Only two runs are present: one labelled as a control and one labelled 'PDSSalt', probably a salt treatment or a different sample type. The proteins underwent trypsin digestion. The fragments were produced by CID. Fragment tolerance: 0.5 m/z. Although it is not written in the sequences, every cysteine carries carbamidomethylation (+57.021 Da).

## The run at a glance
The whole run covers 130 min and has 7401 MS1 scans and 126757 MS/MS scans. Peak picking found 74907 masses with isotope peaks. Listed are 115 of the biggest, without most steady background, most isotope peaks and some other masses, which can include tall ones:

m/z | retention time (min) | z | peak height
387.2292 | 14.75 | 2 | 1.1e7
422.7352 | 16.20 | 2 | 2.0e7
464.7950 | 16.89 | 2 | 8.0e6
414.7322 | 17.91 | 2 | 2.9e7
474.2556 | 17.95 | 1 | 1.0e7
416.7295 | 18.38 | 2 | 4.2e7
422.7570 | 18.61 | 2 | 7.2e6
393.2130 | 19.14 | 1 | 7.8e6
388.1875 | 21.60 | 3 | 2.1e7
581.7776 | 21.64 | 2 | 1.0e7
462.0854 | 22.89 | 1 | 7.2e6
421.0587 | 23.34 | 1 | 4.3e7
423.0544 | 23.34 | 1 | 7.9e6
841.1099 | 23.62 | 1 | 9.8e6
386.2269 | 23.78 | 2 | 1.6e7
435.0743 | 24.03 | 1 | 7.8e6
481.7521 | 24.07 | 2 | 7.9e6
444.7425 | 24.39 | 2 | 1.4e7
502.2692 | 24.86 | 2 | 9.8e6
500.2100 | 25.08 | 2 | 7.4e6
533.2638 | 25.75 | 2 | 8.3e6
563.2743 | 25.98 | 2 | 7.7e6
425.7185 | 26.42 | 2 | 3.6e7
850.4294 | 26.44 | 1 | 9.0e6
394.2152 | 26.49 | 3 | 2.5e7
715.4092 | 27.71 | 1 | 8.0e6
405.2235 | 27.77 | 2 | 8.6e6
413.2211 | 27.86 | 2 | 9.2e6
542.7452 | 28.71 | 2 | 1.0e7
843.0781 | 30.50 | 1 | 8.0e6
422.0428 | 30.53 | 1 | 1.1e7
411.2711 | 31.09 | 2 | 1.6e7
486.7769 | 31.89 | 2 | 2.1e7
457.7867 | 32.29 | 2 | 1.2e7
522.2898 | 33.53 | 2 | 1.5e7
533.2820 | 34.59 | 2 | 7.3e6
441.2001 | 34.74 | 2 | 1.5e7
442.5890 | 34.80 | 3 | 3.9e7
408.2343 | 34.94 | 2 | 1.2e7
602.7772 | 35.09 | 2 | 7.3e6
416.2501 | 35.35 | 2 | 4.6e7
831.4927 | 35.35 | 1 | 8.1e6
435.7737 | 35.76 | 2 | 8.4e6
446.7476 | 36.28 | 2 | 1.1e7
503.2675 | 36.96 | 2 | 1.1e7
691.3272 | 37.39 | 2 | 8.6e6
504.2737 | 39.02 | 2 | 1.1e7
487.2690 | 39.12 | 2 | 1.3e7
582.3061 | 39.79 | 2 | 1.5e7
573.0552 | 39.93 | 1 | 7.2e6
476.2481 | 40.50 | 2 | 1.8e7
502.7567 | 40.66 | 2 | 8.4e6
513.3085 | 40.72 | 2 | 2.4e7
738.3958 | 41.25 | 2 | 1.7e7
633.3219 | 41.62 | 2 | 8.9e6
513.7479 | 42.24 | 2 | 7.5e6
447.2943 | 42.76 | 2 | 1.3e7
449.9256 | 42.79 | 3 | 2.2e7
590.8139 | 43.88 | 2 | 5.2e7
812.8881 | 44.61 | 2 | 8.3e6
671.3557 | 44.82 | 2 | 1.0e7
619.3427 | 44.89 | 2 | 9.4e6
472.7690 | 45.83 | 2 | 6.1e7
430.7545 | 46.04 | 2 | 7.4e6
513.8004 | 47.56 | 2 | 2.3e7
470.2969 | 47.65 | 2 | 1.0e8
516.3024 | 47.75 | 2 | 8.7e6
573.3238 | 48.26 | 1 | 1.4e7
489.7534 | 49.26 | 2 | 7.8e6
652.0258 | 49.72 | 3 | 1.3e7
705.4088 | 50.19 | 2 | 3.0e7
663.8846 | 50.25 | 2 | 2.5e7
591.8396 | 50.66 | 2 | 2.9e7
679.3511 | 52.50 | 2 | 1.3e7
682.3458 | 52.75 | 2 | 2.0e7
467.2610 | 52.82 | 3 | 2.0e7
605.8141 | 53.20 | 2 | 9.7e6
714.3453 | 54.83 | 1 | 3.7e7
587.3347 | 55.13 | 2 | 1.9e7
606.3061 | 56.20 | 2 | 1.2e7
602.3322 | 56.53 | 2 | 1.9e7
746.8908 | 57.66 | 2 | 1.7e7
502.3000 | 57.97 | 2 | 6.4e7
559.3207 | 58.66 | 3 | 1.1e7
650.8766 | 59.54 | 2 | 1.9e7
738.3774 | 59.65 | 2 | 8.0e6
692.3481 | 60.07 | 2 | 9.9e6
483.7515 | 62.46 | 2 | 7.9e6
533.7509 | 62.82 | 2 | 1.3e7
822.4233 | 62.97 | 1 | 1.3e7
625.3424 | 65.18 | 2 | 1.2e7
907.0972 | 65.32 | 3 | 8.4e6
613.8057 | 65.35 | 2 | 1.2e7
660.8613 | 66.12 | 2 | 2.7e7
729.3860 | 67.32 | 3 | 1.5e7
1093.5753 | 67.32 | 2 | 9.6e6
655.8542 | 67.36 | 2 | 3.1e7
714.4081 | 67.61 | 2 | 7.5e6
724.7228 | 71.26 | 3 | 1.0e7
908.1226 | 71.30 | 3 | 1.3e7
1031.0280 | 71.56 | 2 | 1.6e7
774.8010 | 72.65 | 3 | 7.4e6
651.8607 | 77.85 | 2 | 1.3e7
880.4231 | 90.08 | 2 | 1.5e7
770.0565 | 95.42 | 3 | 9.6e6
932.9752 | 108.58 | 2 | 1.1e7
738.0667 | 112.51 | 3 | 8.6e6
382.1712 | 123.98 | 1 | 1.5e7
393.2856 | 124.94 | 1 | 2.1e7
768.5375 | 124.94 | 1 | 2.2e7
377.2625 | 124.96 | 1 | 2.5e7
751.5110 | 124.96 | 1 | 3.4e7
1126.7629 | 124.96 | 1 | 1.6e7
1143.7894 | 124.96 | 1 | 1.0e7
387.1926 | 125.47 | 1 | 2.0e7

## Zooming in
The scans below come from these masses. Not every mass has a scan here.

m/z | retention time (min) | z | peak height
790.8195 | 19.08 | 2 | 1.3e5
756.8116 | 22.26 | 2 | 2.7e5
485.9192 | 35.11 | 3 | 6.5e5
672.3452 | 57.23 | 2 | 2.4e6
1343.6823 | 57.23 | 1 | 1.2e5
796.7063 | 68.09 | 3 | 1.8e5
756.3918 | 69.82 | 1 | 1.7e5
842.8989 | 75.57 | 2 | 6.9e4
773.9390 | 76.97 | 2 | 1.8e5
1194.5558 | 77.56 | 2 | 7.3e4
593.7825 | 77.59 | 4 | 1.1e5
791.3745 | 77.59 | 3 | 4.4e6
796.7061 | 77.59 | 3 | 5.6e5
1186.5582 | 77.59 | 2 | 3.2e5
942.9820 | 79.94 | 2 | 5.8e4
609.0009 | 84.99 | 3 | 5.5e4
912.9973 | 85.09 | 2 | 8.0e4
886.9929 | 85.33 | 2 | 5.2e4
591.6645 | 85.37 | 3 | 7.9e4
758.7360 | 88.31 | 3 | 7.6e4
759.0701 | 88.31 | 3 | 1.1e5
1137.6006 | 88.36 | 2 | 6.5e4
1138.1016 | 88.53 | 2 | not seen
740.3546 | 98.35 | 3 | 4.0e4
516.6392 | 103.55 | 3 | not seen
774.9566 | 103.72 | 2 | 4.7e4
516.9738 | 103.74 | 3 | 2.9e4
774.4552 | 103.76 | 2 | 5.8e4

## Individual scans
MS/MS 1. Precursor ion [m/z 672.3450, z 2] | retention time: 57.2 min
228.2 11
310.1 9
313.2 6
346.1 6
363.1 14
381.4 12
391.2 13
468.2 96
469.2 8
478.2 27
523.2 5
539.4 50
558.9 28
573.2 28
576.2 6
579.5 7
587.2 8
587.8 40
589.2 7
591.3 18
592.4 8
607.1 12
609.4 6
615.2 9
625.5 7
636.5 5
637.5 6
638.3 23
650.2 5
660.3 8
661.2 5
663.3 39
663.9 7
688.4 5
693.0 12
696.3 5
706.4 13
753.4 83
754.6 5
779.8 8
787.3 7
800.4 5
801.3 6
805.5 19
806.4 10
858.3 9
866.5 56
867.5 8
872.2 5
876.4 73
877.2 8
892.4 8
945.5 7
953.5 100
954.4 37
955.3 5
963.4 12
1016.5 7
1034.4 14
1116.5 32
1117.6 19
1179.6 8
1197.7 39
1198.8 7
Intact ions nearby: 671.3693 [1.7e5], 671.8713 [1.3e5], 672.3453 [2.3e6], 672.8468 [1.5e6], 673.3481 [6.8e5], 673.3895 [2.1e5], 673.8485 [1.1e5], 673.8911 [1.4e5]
Match: GGLYSLDVASAYK (almost certain)
Peak assignments:
y(2) +YK 310.1
y(3) +A 381.4
y(4) +S 468.2
y(5) +A 539.4
y(6) +V 638.3
y(7) +D 753.4
y(8) +L 866.5
y(9) +S 953.5
y(10) +Y 1116.5
y(10)++ 558.9
y(11)++ +L 615.2
b(3) +GGL 228.2
b(4) +Y 391.2
b(5) +S 478.2
b(6) +L 591.3
b(7) +D 706.4
b(8) +V 805.5
b(9) +A 876.4
b(10) +S 963.4
b(11) +A 1034.4
b(12) +Y 1197.7
b(6)-H2O 573.2
b(7)-H2O 688.4
b(8)-H2O 787.3
b(9)-H2O 858.3
b(10)-H2O 945.5
b(11)-H2O 1016.5
b(12)-H2O 1179.6
a(4) or y(3)-H2O 363.1
prec-H2O++ 663.3
y(4) M+1 469.2
b(6) M+1 592.4
y(7) M+1 754.6
b(8) M+1 806.4
y(8) M+1 867.5
b(9) M+1 877.2
y(9) M+1 954.4
y(10) M+1 1117.6
b(12) M+1 1198.8

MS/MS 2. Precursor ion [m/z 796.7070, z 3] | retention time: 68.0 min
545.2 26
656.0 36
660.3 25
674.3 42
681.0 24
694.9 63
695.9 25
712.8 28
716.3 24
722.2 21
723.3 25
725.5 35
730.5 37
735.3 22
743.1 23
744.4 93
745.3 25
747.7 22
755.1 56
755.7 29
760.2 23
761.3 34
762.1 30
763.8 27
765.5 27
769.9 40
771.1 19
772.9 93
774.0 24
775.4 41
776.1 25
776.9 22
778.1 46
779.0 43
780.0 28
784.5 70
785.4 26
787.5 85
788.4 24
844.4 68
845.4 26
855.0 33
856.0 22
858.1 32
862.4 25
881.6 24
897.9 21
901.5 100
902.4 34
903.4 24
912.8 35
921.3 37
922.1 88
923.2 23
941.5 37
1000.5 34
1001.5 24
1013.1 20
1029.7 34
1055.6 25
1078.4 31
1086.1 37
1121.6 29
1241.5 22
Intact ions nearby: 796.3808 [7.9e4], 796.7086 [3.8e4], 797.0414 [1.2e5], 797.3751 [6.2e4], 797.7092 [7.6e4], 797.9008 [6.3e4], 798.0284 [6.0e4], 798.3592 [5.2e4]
Match: YDDISEHAFYM[+15.9949]VGGIDEVIAK (almost certain)
Peak assignments:
y(6) 674.3
y(7) +I 787.5
y(8) +G 844.4
y(9) +G 901.5
y(10) +V 1000.5
y(12)++ +YM[+15.9949] 656.0
y(16)++ 897.9
y(17)++ +S 941.5
y(19)++ +DI 1055.6
b(6) 723.3
b(9) +HAF 1078.4
b(10) +Y 1241.5
b(11)++ +M[+15.9949] 694.9
b(12)++ +V 744.4
b(13)++ +G 772.9
b(15)++ +GI 858.1
b(18)++ +DEV 1029.7
b(19)++ +I 1086.1
b(20)++ +A 1121.6
b(12)-H2O++ 735.3
b(13)-H2O++ 763.8
y(7) M+1 788.4
y(8) M+1 845.4
y(9) M+1 902.4
y(10) M+1 1001.5

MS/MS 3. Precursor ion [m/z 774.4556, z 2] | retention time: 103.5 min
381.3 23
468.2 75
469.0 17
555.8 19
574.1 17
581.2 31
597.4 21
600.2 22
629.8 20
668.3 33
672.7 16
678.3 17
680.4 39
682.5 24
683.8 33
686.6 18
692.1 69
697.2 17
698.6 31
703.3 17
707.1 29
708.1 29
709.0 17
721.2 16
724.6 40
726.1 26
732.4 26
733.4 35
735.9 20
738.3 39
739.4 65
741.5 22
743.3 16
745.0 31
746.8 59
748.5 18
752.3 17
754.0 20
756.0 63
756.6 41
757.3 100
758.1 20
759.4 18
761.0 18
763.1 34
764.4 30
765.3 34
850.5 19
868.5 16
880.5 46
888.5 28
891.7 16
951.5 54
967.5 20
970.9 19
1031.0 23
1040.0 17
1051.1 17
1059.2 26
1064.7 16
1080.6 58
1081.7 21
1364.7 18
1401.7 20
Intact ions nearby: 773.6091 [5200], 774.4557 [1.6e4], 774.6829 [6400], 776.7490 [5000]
Match: ALLADLASLVLSAYK (almost certain)
Peak assignments:
y(3) +AYK 381.3
y(4) +S 468.2
y(5) +L 581.2
y(6) +V 680.4
y(8) +SL 880.5
y(9) +A 951.5
y(10) +L 1064.7
y(13)++ +LAD 682.5
y(14)++ +L 739.4
b(6) 597.4
b(7) +A 668.3
b(9) +SL 868.5
b(10) +V 967.5
b(11) +L 1080.6
b(14) +SAY 1401.7
b(9)-H2O 850.5
prec-H2O++ 765.3
y(4) M+1 469.0
b(11) M+1 1081.7

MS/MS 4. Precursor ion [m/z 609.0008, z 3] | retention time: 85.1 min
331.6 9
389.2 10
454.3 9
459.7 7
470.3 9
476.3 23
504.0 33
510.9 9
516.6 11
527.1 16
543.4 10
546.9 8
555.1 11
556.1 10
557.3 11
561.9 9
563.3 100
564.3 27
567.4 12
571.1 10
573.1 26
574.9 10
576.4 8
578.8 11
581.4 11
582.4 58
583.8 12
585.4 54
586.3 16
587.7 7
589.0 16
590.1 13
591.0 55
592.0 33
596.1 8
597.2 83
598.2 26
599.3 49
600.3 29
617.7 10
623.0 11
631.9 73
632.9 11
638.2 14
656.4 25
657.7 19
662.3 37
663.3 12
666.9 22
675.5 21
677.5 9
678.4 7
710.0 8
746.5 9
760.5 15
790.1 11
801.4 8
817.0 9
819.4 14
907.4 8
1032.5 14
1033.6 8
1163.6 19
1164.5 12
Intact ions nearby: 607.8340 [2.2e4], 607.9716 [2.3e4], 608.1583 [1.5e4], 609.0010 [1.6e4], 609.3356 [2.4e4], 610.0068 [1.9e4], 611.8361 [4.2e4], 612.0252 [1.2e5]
Match: IGTTVLAYVNMVSSTLR (almost certain)
Peak assignments:
y(3) +TLR 389.2
y(4) +S 476.3
y(5) +S 563.3
y(6) +V 662.3
y(8) +NM 907.4
y(9)++ +V 504.0
y(12)++ +LAY 677.5
b(7) 656.4
b(9)++ +YV 459.7
b(10) +N 1032.5
b(11) +M 1163.6
b(11)++ 582.4
b(12)++ +V 631.9
b(13)++ +S 675.5
b(8)-H2O 801.4
b(14)-H2O++ 710.0
b(15)-H2O++ 760.5
b(16)-H2O++ 817.0
y(8)++ or b(5)-H2O 454.3
y(10)++ or b(6) 585.4
y(5) M+1 564.3
y(6) M+1 663.3
b(10) M+1 1033.6
b(11) M+1 1164.5

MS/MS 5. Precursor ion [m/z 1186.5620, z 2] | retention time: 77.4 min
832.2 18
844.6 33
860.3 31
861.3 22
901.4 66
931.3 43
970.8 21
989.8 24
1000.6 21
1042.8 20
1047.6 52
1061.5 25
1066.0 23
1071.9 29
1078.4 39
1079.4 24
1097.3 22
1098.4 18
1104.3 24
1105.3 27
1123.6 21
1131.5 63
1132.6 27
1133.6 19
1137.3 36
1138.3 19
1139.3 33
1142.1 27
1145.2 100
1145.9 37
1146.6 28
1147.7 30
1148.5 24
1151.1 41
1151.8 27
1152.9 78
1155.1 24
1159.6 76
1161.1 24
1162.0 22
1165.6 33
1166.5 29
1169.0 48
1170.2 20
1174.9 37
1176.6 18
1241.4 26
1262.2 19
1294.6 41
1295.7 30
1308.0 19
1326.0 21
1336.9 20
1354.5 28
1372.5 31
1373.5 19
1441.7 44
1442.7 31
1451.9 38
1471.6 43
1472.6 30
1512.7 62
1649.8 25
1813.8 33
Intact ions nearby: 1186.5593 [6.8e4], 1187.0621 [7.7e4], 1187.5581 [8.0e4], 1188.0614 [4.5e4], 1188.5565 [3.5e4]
Against scan 2, the neutral mass is about 15.99 Da lighter. Shared peaks include that scan's b(9), b(10), y(8), y(9) and y(10). Shifted by that mass, divided by the ion's charge: that scan's y(19)++ to 1047.6.
Match: YDDISEHAFYMVGGIDEVIAK (almost certain)
Peak assignments:
y(8) 844.6
y(9) +G 901.4
y(10) +V 1000.6
y(11) +M 1131.5
y(12) +Y 1294.6
y(13) +F 1441.7
y(14) +A 1512.7
y(15) +H 1649.8
y(19)++ 1047.6
b(7) 860.3
b(8) +A 931.3
b(9) +F 1078.4
b(10) +Y 1241.4
b(11) +M 1372.5
b(12) +V 1471.6
b(16) 1813.8
b(11)-H2O 1354.5
b(9) M+1 1079.4
y(11) M+1 1132.6
y(12) M+1 1295.7
b(11) M+1 1373.5
y(13) M+1 1442.7
b(12) M+1 1472.6

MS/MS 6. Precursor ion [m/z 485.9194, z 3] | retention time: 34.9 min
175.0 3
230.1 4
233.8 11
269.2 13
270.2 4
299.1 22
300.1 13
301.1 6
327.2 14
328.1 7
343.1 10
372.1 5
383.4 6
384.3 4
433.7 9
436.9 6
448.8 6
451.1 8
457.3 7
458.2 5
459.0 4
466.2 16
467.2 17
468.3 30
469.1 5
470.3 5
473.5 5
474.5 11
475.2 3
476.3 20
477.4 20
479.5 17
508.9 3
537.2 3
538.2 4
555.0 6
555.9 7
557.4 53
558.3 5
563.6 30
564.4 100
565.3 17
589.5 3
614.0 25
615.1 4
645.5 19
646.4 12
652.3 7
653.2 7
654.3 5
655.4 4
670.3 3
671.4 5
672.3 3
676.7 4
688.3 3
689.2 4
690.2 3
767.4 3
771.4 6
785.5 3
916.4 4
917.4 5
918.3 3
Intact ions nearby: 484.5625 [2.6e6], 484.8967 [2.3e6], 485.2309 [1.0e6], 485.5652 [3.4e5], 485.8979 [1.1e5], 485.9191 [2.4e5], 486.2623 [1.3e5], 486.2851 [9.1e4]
Match: none found

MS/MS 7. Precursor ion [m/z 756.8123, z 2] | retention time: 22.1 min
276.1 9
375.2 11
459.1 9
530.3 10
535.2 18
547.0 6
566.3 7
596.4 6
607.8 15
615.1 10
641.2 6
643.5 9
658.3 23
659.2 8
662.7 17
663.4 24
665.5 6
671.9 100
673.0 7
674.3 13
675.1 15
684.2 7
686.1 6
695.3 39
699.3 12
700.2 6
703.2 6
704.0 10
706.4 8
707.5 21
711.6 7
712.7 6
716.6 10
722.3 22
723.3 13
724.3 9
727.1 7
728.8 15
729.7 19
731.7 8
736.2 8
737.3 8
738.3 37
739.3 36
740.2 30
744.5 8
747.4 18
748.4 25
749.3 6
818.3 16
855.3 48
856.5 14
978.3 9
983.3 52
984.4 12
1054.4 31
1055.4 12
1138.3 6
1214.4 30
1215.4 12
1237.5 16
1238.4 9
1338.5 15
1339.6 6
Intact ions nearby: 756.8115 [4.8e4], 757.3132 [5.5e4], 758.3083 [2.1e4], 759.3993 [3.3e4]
Match: AVQCAQCCCVTR (almost certain)
Peak assignments:
y(2) +TR 276.1
y(3) +V 375.2
y(4) +C 535.2
y(5) +C 695.3
y(6) +C 855.3
y(7) +Q 983.3
y(8) +A 1054.4
y(9) +C 1214.4
y(9)++ 607.8
y(10)++ +Q 671.9
b(4) 459.1
b(5) +A 530.3
b(6) +Q 658.3
b(7) +C 818.3
b(8) +C 978.3
b(9) +C 1138.3
b(10) +V 1237.5
b(11) +T 1338.5
b(6)-NH3 641.2
b(6) M+1 659.2
y(6) M+1 856.5
y(7) M+1 984.4
y(8) M+1 1055.4
y(9) M+1 1215.4
b(10) M+1 1238.4
b(11) M+1 1339.6

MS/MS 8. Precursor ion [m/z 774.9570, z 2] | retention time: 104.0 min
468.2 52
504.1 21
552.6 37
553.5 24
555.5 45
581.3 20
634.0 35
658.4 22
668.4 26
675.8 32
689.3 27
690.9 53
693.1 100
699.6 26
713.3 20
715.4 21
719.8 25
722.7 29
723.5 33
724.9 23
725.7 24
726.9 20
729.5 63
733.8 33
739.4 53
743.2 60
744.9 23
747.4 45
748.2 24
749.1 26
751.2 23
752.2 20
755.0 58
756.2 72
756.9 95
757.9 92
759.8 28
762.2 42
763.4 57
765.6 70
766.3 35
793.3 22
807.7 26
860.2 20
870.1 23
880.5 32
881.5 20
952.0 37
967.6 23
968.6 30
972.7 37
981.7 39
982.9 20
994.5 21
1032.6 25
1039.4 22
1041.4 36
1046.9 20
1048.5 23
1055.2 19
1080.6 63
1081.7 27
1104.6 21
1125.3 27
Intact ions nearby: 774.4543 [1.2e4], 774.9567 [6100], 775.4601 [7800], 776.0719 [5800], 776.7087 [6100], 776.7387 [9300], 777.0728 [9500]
Match: ALLADLASLVLSAYK selected as M+1 (less likely)
Peak assignments:
y(4) 468.2
y(5) +L 581.3
y(7) +LV 793.3
y(8) +S 880.5
b(7) 668.4
b(10) +SLV 967.6
b(11) +L 1080.6
prec-H2O++ 765.6
y(8) M+1 881.5
b(11) M+1 1081.7

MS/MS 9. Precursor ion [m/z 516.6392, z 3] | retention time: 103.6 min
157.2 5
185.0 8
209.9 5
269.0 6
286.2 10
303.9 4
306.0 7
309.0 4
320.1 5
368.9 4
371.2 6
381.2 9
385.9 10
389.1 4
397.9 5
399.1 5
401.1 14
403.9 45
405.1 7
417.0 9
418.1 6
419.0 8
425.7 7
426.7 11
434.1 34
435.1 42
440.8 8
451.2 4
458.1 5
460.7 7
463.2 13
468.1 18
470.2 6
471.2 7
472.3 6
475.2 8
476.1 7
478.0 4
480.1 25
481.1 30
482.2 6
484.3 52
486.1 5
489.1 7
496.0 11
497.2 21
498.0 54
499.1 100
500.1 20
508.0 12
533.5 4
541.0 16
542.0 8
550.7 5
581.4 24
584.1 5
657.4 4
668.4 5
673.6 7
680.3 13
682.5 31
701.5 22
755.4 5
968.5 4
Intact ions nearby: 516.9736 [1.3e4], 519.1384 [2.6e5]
Same neutral mass as scan 3, at another charge and at about the same time. Recurring here: that scan's b(7), y(3), y(4), y(5), y(6) and y(13)++.
Match: ALLADLASLVLSAYK (almost certain)
Peak assignments:
y(3) +AYK 381.2
y(4) +S 468.1
y(5) +L 581.4
y(6) +V 680.3
y(8)++ +SL 440.8
y(13)++ 682.5
b(2) +AL 185.0
b(7) 668.4
b(8) +S 755.4
b(9)++ +L 435.1
b(11)++ +VL 541.0
b(14)++ +SAY 701.5
y(4)-NH3 451.2
b(5) or b(10)++ 484.3

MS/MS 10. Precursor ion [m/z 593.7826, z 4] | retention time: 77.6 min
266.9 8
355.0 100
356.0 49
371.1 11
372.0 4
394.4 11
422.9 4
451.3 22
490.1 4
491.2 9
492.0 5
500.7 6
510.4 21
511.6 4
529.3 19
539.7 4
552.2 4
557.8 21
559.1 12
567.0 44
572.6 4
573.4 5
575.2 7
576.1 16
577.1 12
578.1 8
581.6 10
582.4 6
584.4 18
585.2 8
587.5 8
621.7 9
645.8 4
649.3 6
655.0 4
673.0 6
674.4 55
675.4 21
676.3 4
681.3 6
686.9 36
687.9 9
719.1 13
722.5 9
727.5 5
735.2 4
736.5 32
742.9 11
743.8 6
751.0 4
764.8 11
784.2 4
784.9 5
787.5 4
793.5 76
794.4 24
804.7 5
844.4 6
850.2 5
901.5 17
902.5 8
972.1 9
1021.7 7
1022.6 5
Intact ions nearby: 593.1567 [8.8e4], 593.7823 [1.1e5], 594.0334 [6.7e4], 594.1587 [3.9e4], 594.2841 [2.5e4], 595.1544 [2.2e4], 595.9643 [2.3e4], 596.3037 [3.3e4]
Against scan 2, this peptide measures about 16.00 Da lighter. Recurring here: that scan's y(6), y(7), y(8) and y(9). Moved by the same mass, divided by the ion's charge: scan 2's b(11)++ to 686.9, b(12)++ to 736.5, b(13)++ to 764.8, b(18)++ to 1021.7.
Match: YDDISEHAFYMVGGIDEVIAK (almost certain)
Peak assignments:
y(5) 559.1
y(6) +D 674.4
y(7) +I 787.5
y(7)++ 394.4
y(8) +G 844.4
y(8)++ 422.9
y(9) +G 901.5
y(9)++ 451.3
y(10)++ +V 500.7
b(9)++ 539.7
b(10)++ +Y 621.7
b(11)++ +M 686.9
b(12)++ +V 736.5
b(13)++ +G 764.8
b(14)++ +G 793.5
b(17)++ +IDE 972.1
b(18)++ +V 1021.7
b(5)-H2O 576.1
y(6) M+1 675.4
y(9) M+1 902.5

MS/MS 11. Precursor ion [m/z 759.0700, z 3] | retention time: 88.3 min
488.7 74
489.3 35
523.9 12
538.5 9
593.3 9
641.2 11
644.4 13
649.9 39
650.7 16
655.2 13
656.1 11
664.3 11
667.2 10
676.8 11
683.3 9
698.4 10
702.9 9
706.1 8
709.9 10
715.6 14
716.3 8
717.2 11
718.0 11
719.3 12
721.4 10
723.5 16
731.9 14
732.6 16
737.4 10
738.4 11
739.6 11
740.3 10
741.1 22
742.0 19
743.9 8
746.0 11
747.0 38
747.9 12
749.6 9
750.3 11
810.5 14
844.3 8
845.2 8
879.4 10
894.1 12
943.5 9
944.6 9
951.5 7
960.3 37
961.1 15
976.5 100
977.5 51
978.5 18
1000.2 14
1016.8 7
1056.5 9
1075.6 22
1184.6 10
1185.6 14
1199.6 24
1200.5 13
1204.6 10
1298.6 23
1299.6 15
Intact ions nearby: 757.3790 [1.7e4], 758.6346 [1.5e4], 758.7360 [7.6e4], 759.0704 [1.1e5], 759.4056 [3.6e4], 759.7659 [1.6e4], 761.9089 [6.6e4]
Match: ELLPAMTSNLEVPYDILVEK selected as M+1 (almost certain)
Peak assignments:
y(7) 879.4
y(8) +P 976.5
y(8)++ 488.7
y(9) +V 1075.6
y(9)++ 538.5
y(10) +E 1204.6
y(14)++ 810.5
y(17)++ +PAM 960.3
y(18)++ +L 1016.8
b(11) 1199.6
b(12) +V 1298.6
b(12)++ 649.9
b(16)++ 894.1
b(18)++ +LV 1000.2
b(13)++ or y(6)-H2O 698.4
y(8) M+1 977.5
b(11) M+1 1200.5
b(12) M+1 1299.6

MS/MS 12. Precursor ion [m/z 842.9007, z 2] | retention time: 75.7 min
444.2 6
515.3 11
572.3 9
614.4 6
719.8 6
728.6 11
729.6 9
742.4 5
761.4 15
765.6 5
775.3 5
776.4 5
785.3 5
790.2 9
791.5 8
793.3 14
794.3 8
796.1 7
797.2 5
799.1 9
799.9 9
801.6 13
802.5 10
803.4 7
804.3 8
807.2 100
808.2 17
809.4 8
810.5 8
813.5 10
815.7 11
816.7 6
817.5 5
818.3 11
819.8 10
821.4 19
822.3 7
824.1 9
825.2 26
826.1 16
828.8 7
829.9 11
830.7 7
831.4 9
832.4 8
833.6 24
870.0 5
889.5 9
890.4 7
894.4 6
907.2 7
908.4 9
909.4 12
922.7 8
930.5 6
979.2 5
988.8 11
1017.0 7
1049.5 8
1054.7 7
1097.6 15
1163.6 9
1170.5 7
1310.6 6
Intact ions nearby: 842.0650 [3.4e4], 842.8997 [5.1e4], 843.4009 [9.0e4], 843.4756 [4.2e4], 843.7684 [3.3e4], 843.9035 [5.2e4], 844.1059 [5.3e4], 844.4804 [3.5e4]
Match: DMGAFNCGAFVAGIVR (almost certain)
Peak assignments:
y(4) 444.2
y(5) +A 515.3
y(6) +V 614.4
y(7) +F 761.4
y(9) +GA 889.5
y(10) +C 1049.5
y(11) +N 1163.6
y(12) +F 1310.6
b(7) 796.1
b(11) 1170.5
b(9)-NH3 907.2

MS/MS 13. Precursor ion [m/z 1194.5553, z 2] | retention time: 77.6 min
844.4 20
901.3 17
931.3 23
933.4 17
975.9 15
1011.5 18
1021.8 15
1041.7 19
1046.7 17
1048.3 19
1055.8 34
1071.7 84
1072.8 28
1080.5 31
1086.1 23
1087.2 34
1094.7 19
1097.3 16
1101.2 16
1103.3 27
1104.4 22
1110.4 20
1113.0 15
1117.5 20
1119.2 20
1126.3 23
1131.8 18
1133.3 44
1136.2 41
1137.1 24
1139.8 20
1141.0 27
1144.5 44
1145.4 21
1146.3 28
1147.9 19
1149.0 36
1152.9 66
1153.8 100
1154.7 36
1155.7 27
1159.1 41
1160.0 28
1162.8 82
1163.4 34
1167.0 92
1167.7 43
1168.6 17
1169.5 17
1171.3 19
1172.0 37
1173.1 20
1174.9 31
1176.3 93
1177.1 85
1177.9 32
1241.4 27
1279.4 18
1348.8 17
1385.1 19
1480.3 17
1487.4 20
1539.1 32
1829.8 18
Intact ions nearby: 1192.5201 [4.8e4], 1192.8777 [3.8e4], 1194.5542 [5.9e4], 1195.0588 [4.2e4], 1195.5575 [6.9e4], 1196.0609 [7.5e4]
The same neutral mass as scan 2, in a different charge state, but 10 min later. Shared peaks include scan 2's b(10), b(19)++, y(8), y(9) and y(19)++.
Match: YDDISEHAFYM[+15.9949]VGGIDEVIAK (highly likely)
Peak assignments:
y(8) 844.4
y(9) +G 901.3
y(19)++ 1055.8
b(8) 931.3
b(10) +FY 1241.4
b(16) 1829.8
b(19)++ +EVI 1086.1

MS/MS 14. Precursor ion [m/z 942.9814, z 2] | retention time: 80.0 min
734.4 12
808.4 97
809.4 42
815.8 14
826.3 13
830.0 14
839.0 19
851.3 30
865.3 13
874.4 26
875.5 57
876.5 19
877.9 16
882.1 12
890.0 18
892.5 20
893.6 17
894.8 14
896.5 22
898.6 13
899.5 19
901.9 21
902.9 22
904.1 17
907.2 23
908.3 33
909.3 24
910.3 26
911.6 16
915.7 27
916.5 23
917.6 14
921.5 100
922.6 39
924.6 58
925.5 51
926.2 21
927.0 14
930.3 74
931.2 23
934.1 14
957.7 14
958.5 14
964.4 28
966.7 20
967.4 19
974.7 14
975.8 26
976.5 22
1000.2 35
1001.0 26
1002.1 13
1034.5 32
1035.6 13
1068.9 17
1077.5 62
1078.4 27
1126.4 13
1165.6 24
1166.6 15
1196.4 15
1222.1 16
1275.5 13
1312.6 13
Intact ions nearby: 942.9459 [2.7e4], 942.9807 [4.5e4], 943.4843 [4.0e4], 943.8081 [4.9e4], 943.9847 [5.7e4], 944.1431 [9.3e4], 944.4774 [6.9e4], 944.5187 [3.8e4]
Match: LAMQEFMILPTGATSFK (highly likely)
Peak assignments:
y(8) 808.4
y(9) +L 921.5
y(10) +I 1034.5
y(11) +M 1165.6
y(12) +F 1312.6
b(7) 851.3
b(8) +I 964.4
b(9) +L 1077.5
prec-H2O++ 934.1
y(8) M+1 809.4
y(9) M+1 922.6
y(10) M+1 1035.6
b(9) M+1 1078.4
y(11) M+1 1166.6

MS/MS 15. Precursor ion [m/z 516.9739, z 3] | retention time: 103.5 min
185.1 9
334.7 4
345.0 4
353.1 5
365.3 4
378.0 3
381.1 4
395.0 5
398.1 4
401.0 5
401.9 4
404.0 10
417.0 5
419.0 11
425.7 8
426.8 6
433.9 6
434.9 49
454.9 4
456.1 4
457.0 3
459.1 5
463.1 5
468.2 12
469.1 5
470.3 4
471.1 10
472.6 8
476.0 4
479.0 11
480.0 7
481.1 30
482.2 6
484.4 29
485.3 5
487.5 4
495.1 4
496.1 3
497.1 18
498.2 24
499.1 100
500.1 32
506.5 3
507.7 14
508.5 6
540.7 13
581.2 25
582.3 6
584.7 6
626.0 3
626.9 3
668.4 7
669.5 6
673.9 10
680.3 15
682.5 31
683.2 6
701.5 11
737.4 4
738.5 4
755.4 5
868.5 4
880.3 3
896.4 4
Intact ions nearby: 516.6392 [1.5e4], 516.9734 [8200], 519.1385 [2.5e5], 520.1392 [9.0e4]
Match: ALLADLASLVLSAYK selected as M+1 (almost certain)
Peak assignments:
y(3) +AYK 381.1
y(4) +S 468.2
y(5) +L 581.2
y(6) +V 680.3
y(12)++ 626.0
y(13)++ +L 682.5
b(2) +AL 185.1
b(7) 668.4
b(8) +S 755.4
b(9) +L 868.5
b(9)++ 434.9
b(10)++ +V 484.4
b(11)++ +L 540.7
b(14)++ +SAY 701.5
b(8)-H2O 737.4
y(5) M+1 582.3

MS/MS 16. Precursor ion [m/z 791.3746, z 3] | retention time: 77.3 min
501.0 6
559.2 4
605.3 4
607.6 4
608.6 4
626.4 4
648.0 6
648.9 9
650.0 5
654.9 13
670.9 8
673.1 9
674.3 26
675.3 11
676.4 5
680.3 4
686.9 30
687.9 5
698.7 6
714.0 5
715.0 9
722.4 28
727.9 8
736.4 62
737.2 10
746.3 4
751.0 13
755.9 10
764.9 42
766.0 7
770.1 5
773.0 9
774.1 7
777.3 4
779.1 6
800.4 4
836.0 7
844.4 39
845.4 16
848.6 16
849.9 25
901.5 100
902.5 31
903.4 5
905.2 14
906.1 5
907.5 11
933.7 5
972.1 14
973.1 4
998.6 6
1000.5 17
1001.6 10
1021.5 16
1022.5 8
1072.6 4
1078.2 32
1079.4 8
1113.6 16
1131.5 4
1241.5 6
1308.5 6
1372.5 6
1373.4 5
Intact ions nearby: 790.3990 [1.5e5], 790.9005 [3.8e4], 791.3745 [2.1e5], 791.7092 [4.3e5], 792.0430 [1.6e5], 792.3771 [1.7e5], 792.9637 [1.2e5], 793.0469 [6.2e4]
The same neutral mass as scan 10, in a different charge state and at about the same time. The peaks in common include scan 10's b(12)++, b(13)++, b(17)++, b(18)++, y(5), y(6), y(8) and y(9).
Match: YDDISEHAFYMVGGIDEVIAK (almost certain)
Peak assignments:
y(5) 559.2
y(6) +D 674.3
y(8) +GI 844.4
y(9) +G 901.5
y(10) +V 1000.5
y(11) +M 1131.5
y(12)++ +Y 648.0
b(10) 1241.5
b(11) +M 1372.5
b(11)++ 686.9
b(12)++ +V 736.4
b(13)++ +G 764.9
b(15)++ +GI 849.9
b(16)++ +D 907.5
b(17)++ +E 972.1
b(18)++ +V 1021.5
b(19)++ +I 1078.2
b(20)++ +A 1113.6
b(13)-H2O++ 755.9
y(6) M+1 675.3
y(8) M+1 845.4
y(9) M+1 902.5
y(10) M+1 1001.6
b(11) M+1 1373.4

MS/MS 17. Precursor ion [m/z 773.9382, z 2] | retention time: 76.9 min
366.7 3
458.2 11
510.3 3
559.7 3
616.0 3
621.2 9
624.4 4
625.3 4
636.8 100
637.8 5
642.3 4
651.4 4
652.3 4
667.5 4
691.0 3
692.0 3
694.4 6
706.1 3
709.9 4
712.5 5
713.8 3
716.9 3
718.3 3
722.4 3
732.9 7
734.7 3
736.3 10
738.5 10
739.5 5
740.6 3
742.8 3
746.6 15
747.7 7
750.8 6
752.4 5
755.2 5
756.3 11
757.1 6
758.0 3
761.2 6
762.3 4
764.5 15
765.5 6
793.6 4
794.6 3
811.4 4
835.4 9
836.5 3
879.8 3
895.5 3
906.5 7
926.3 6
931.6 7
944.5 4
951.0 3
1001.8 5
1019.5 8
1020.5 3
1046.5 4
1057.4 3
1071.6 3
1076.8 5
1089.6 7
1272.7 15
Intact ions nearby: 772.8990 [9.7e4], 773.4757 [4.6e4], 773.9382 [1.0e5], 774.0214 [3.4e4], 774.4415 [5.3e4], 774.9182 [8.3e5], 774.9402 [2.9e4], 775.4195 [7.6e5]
Match: TILSILAVDYPVDK (highly likely)
Peak assignments:
y(4) 458.2
y(5) +Y 621.2
y(6) +D 736.3
y(7) +V 835.4
y(8) +A 906.5
y(9) +L 1019.5
b(7) 712.5
b(8) +V 811.4
b(10) +DY 1089.6
y(6)-H2O 718.3
b(7)-H2O 694.4
b(8)-H2O 793.6
b(10)-H2O 1071.6
y(7) M+1 836.5
y(9) M+1 1020.5

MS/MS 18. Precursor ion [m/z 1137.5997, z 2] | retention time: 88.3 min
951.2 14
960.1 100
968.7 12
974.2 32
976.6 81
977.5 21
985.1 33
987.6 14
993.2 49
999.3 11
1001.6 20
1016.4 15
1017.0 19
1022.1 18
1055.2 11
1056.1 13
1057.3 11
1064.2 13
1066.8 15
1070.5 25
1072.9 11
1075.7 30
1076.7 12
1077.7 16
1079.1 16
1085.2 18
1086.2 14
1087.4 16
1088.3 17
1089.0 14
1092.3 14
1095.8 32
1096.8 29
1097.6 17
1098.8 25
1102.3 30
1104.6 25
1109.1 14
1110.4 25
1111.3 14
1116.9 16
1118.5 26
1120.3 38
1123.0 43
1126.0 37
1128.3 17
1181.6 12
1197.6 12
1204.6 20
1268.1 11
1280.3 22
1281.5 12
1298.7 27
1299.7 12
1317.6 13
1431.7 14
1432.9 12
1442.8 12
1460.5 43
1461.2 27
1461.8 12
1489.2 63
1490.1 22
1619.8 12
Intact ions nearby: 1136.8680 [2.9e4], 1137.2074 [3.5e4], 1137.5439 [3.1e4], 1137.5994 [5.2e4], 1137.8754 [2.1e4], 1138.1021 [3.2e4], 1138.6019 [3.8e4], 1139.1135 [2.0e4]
Match: ELLPAMTSNLEVPYDILVEK (highly likely)
Peak assignments:
y(8) 976.6
y(9) +V 1075.7
y(10) +E 1204.6
y(11) +L 1317.6
y(12) +N 1431.7
y(14) +TS 1619.8
y(17)++ +PAM 960.1
b(10) 1070.5
b(12) +EV 1298.7
b(11)-H2O 1181.6
y(8) M+1 977.5
y(9) M+1 1076.7
y(12) M+1 1432.9

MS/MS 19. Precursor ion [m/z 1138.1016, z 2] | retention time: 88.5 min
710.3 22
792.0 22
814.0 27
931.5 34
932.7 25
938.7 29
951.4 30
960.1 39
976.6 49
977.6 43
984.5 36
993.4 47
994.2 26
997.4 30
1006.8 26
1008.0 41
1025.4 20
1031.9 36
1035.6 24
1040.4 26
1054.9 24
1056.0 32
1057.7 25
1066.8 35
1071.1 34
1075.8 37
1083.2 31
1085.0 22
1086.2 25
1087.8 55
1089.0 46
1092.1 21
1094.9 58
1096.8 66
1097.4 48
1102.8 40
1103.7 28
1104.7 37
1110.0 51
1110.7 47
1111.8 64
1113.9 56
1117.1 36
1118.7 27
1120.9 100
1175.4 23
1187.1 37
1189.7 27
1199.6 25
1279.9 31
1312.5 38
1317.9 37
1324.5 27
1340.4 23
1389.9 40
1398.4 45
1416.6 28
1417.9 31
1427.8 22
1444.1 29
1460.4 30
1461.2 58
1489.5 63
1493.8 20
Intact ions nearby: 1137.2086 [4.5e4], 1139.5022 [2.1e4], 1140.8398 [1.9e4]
Match: ELLPAMTSNLEVPYDILVEK selected as M+1 (about even)
Peak assignments:
y(8) 976.6
y(9) +V 1075.8
y(11) +LE 1317.9
y(17)++ 960.1
b(11) 1199.6
y(9)-H2O 1057.7

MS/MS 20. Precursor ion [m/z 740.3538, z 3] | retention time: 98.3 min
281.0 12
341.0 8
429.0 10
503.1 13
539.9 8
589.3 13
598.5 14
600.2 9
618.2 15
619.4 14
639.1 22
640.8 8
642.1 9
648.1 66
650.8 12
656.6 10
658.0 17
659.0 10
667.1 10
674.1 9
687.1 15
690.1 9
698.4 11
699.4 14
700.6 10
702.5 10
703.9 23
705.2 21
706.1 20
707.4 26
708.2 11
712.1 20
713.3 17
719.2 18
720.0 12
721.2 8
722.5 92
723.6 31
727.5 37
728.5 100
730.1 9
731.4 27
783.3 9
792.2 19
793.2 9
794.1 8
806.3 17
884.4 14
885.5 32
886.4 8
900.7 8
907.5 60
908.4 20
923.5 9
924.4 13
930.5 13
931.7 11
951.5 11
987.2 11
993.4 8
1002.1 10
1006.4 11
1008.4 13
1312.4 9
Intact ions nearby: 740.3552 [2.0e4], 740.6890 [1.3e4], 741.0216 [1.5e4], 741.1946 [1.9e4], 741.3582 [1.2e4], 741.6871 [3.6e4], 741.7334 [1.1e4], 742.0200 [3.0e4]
Match: DTN[+0.9840]GSQFFITTVTTSWLDGK (more likely than not)
Peak assignments:
y(5) 618.2
y(7) +TS 806.3
y(8) +T 907.5
y(9) +V 1006.4
y(18)++ 1002.1
b(12) 1312.4
b(12)++ 656.6
b(13)++ +T 707.4
b(18)++ 1008.4
y(5)-H2O 600.2
b(12)-H2O++ 648.1
b(13)-H2O++ 698.4
b(16)-H2O++ 885.5
y(8) M+1 908.4

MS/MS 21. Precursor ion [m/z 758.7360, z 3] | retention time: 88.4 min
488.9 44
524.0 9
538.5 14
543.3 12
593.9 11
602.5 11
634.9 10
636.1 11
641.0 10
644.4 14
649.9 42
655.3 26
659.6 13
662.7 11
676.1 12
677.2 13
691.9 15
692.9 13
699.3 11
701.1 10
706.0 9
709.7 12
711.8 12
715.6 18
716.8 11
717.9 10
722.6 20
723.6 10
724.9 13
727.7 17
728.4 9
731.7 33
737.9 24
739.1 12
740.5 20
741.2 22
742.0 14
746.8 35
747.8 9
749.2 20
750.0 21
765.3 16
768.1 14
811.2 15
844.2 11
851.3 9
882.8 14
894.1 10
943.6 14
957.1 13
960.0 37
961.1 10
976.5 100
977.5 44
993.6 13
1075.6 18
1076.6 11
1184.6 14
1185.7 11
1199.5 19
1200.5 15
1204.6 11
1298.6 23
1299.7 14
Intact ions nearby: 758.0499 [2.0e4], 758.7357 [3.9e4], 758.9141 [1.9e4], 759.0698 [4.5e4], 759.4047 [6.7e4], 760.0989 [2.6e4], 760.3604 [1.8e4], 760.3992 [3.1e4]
The same neutral mass as scan 18, in a different charge state and at about the same time. Recurring here: scan 18's b(12), y(8), y(9), y(10) and y(17)++.
Match: ELLPAMTSNLEVPYDILVEK (highly likely)
Peak assignments:
y(8) 976.5
y(8)++ 488.9
y(9) +V 1075.6
y(9)++ 538.5
y(10) +E 1204.6
y(11)++ +L 659.6
y(17)++ 960.0
b(6) 655.3
b(11) 1199.5
b(12) +V 1298.6
b(12)++ 649.9
b(16)++ 894.1
y(6)-NH3 699.3
b(12)-H2O++ 641.0
a(7) 728.4
y(8) M+1 977.5
y(9) M+1 1076.6
b(11) M+1 1200.5
b(12) M+1 1299.7

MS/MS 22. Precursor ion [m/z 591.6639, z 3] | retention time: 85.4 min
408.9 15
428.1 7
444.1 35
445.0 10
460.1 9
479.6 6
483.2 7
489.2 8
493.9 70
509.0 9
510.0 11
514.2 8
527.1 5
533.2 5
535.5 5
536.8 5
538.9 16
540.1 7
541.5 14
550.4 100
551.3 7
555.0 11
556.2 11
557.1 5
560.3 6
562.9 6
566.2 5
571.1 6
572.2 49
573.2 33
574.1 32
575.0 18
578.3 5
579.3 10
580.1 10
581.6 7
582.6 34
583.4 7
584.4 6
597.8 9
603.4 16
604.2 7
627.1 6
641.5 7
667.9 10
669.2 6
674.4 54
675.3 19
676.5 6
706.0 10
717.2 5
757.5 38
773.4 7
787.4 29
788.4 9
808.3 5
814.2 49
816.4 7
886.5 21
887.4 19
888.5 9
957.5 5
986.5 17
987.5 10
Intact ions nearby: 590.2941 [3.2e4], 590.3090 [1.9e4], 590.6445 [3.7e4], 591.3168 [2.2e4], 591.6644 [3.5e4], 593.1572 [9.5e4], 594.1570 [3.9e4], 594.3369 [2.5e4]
Match: PINYTQVAVLADDILK (highly likely)
Peak assignments:
y(5) 603.4
y(6) +A 674.4
y(7) +L 787.4
y(8) +V 886.5
y(9) +A 957.5
b(6) 717.2
b(7) +V 816.4
b(9) +AV 986.5
b(9)++ 493.9
b(10)++ +L 550.4
b(14)++ 757.5
b(15)++ +L 814.2
b(8)++ or y(8)++ 444.1
y(5) M+1 604.2
y(6) M+1 675.3
b(9) M+1 987.5

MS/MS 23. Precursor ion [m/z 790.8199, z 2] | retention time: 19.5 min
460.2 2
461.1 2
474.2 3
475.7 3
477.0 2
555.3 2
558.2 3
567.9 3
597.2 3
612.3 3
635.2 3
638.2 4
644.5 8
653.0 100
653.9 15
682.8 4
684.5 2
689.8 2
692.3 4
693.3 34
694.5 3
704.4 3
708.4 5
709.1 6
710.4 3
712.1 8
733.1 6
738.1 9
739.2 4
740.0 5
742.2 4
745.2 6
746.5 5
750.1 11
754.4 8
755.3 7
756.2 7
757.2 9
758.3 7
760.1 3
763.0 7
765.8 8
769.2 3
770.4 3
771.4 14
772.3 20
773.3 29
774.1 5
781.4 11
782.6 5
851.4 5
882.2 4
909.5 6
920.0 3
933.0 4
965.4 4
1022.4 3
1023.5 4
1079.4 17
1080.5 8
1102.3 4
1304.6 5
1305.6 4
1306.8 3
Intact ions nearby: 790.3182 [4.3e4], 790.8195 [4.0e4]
Match: not identified

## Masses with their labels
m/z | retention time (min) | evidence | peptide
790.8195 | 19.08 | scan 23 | unknown
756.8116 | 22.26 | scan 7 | AVQCAQCCCVTR
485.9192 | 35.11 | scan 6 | unknown
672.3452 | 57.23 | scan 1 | GGLYSLDVASAYK
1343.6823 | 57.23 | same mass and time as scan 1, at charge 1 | GGLYSLDVASAYK
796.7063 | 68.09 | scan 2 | YDDISEHAFYM[+15.9949]VGGIDEVIAK
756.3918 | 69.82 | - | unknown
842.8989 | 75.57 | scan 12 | DMGAFNCGAFVAGIVR
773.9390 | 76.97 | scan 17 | TILSILAVDYPVDK
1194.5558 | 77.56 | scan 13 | YDDISEHAFYM[+15.9949]VGGIDEVIAK
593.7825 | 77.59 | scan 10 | YDDISEHAFYMVGGIDEVIAK
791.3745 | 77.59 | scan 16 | YDDISEHAFYMVGGIDEVIAK
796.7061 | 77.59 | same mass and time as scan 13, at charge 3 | YDDISEHAFYM[+15.9949]VGGIDEVIAK
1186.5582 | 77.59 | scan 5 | YDDISEHAFYMVGGIDEVIAK
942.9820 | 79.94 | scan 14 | LAMQEFMILPTGATSFK
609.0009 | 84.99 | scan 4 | IGTTVLAYVNMVSSTLR
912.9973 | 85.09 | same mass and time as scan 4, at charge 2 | IGTTVLAYVNMVSSTLR
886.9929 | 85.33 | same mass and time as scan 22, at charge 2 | PINYTQVAVLADDILK
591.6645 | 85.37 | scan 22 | PINYTQVAVLADDILK
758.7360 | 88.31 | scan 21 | ELLPAMTSNLEVPYDILVEK
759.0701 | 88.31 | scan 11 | ELLPAMTSNLEVPYDILVEK selected as M+1
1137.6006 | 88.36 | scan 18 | ELLPAMTSNLEVPYDILVEK
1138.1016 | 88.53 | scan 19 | ELLPAMTSNLEVPYDILVEK selected as M+1 (only a guess)
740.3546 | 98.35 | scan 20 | DTN[+0.9840]GSQFFITTVTTSWLDGK (uncertain)
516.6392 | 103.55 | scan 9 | ALLADLASLVLSAYK
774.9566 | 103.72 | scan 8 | ALLADLASLVLSAYK selected as M+1 (only a guess)
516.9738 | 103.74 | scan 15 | ALLADLASLVLSAYK selected as M+1
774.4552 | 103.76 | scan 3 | ALLADLASLVLSAYK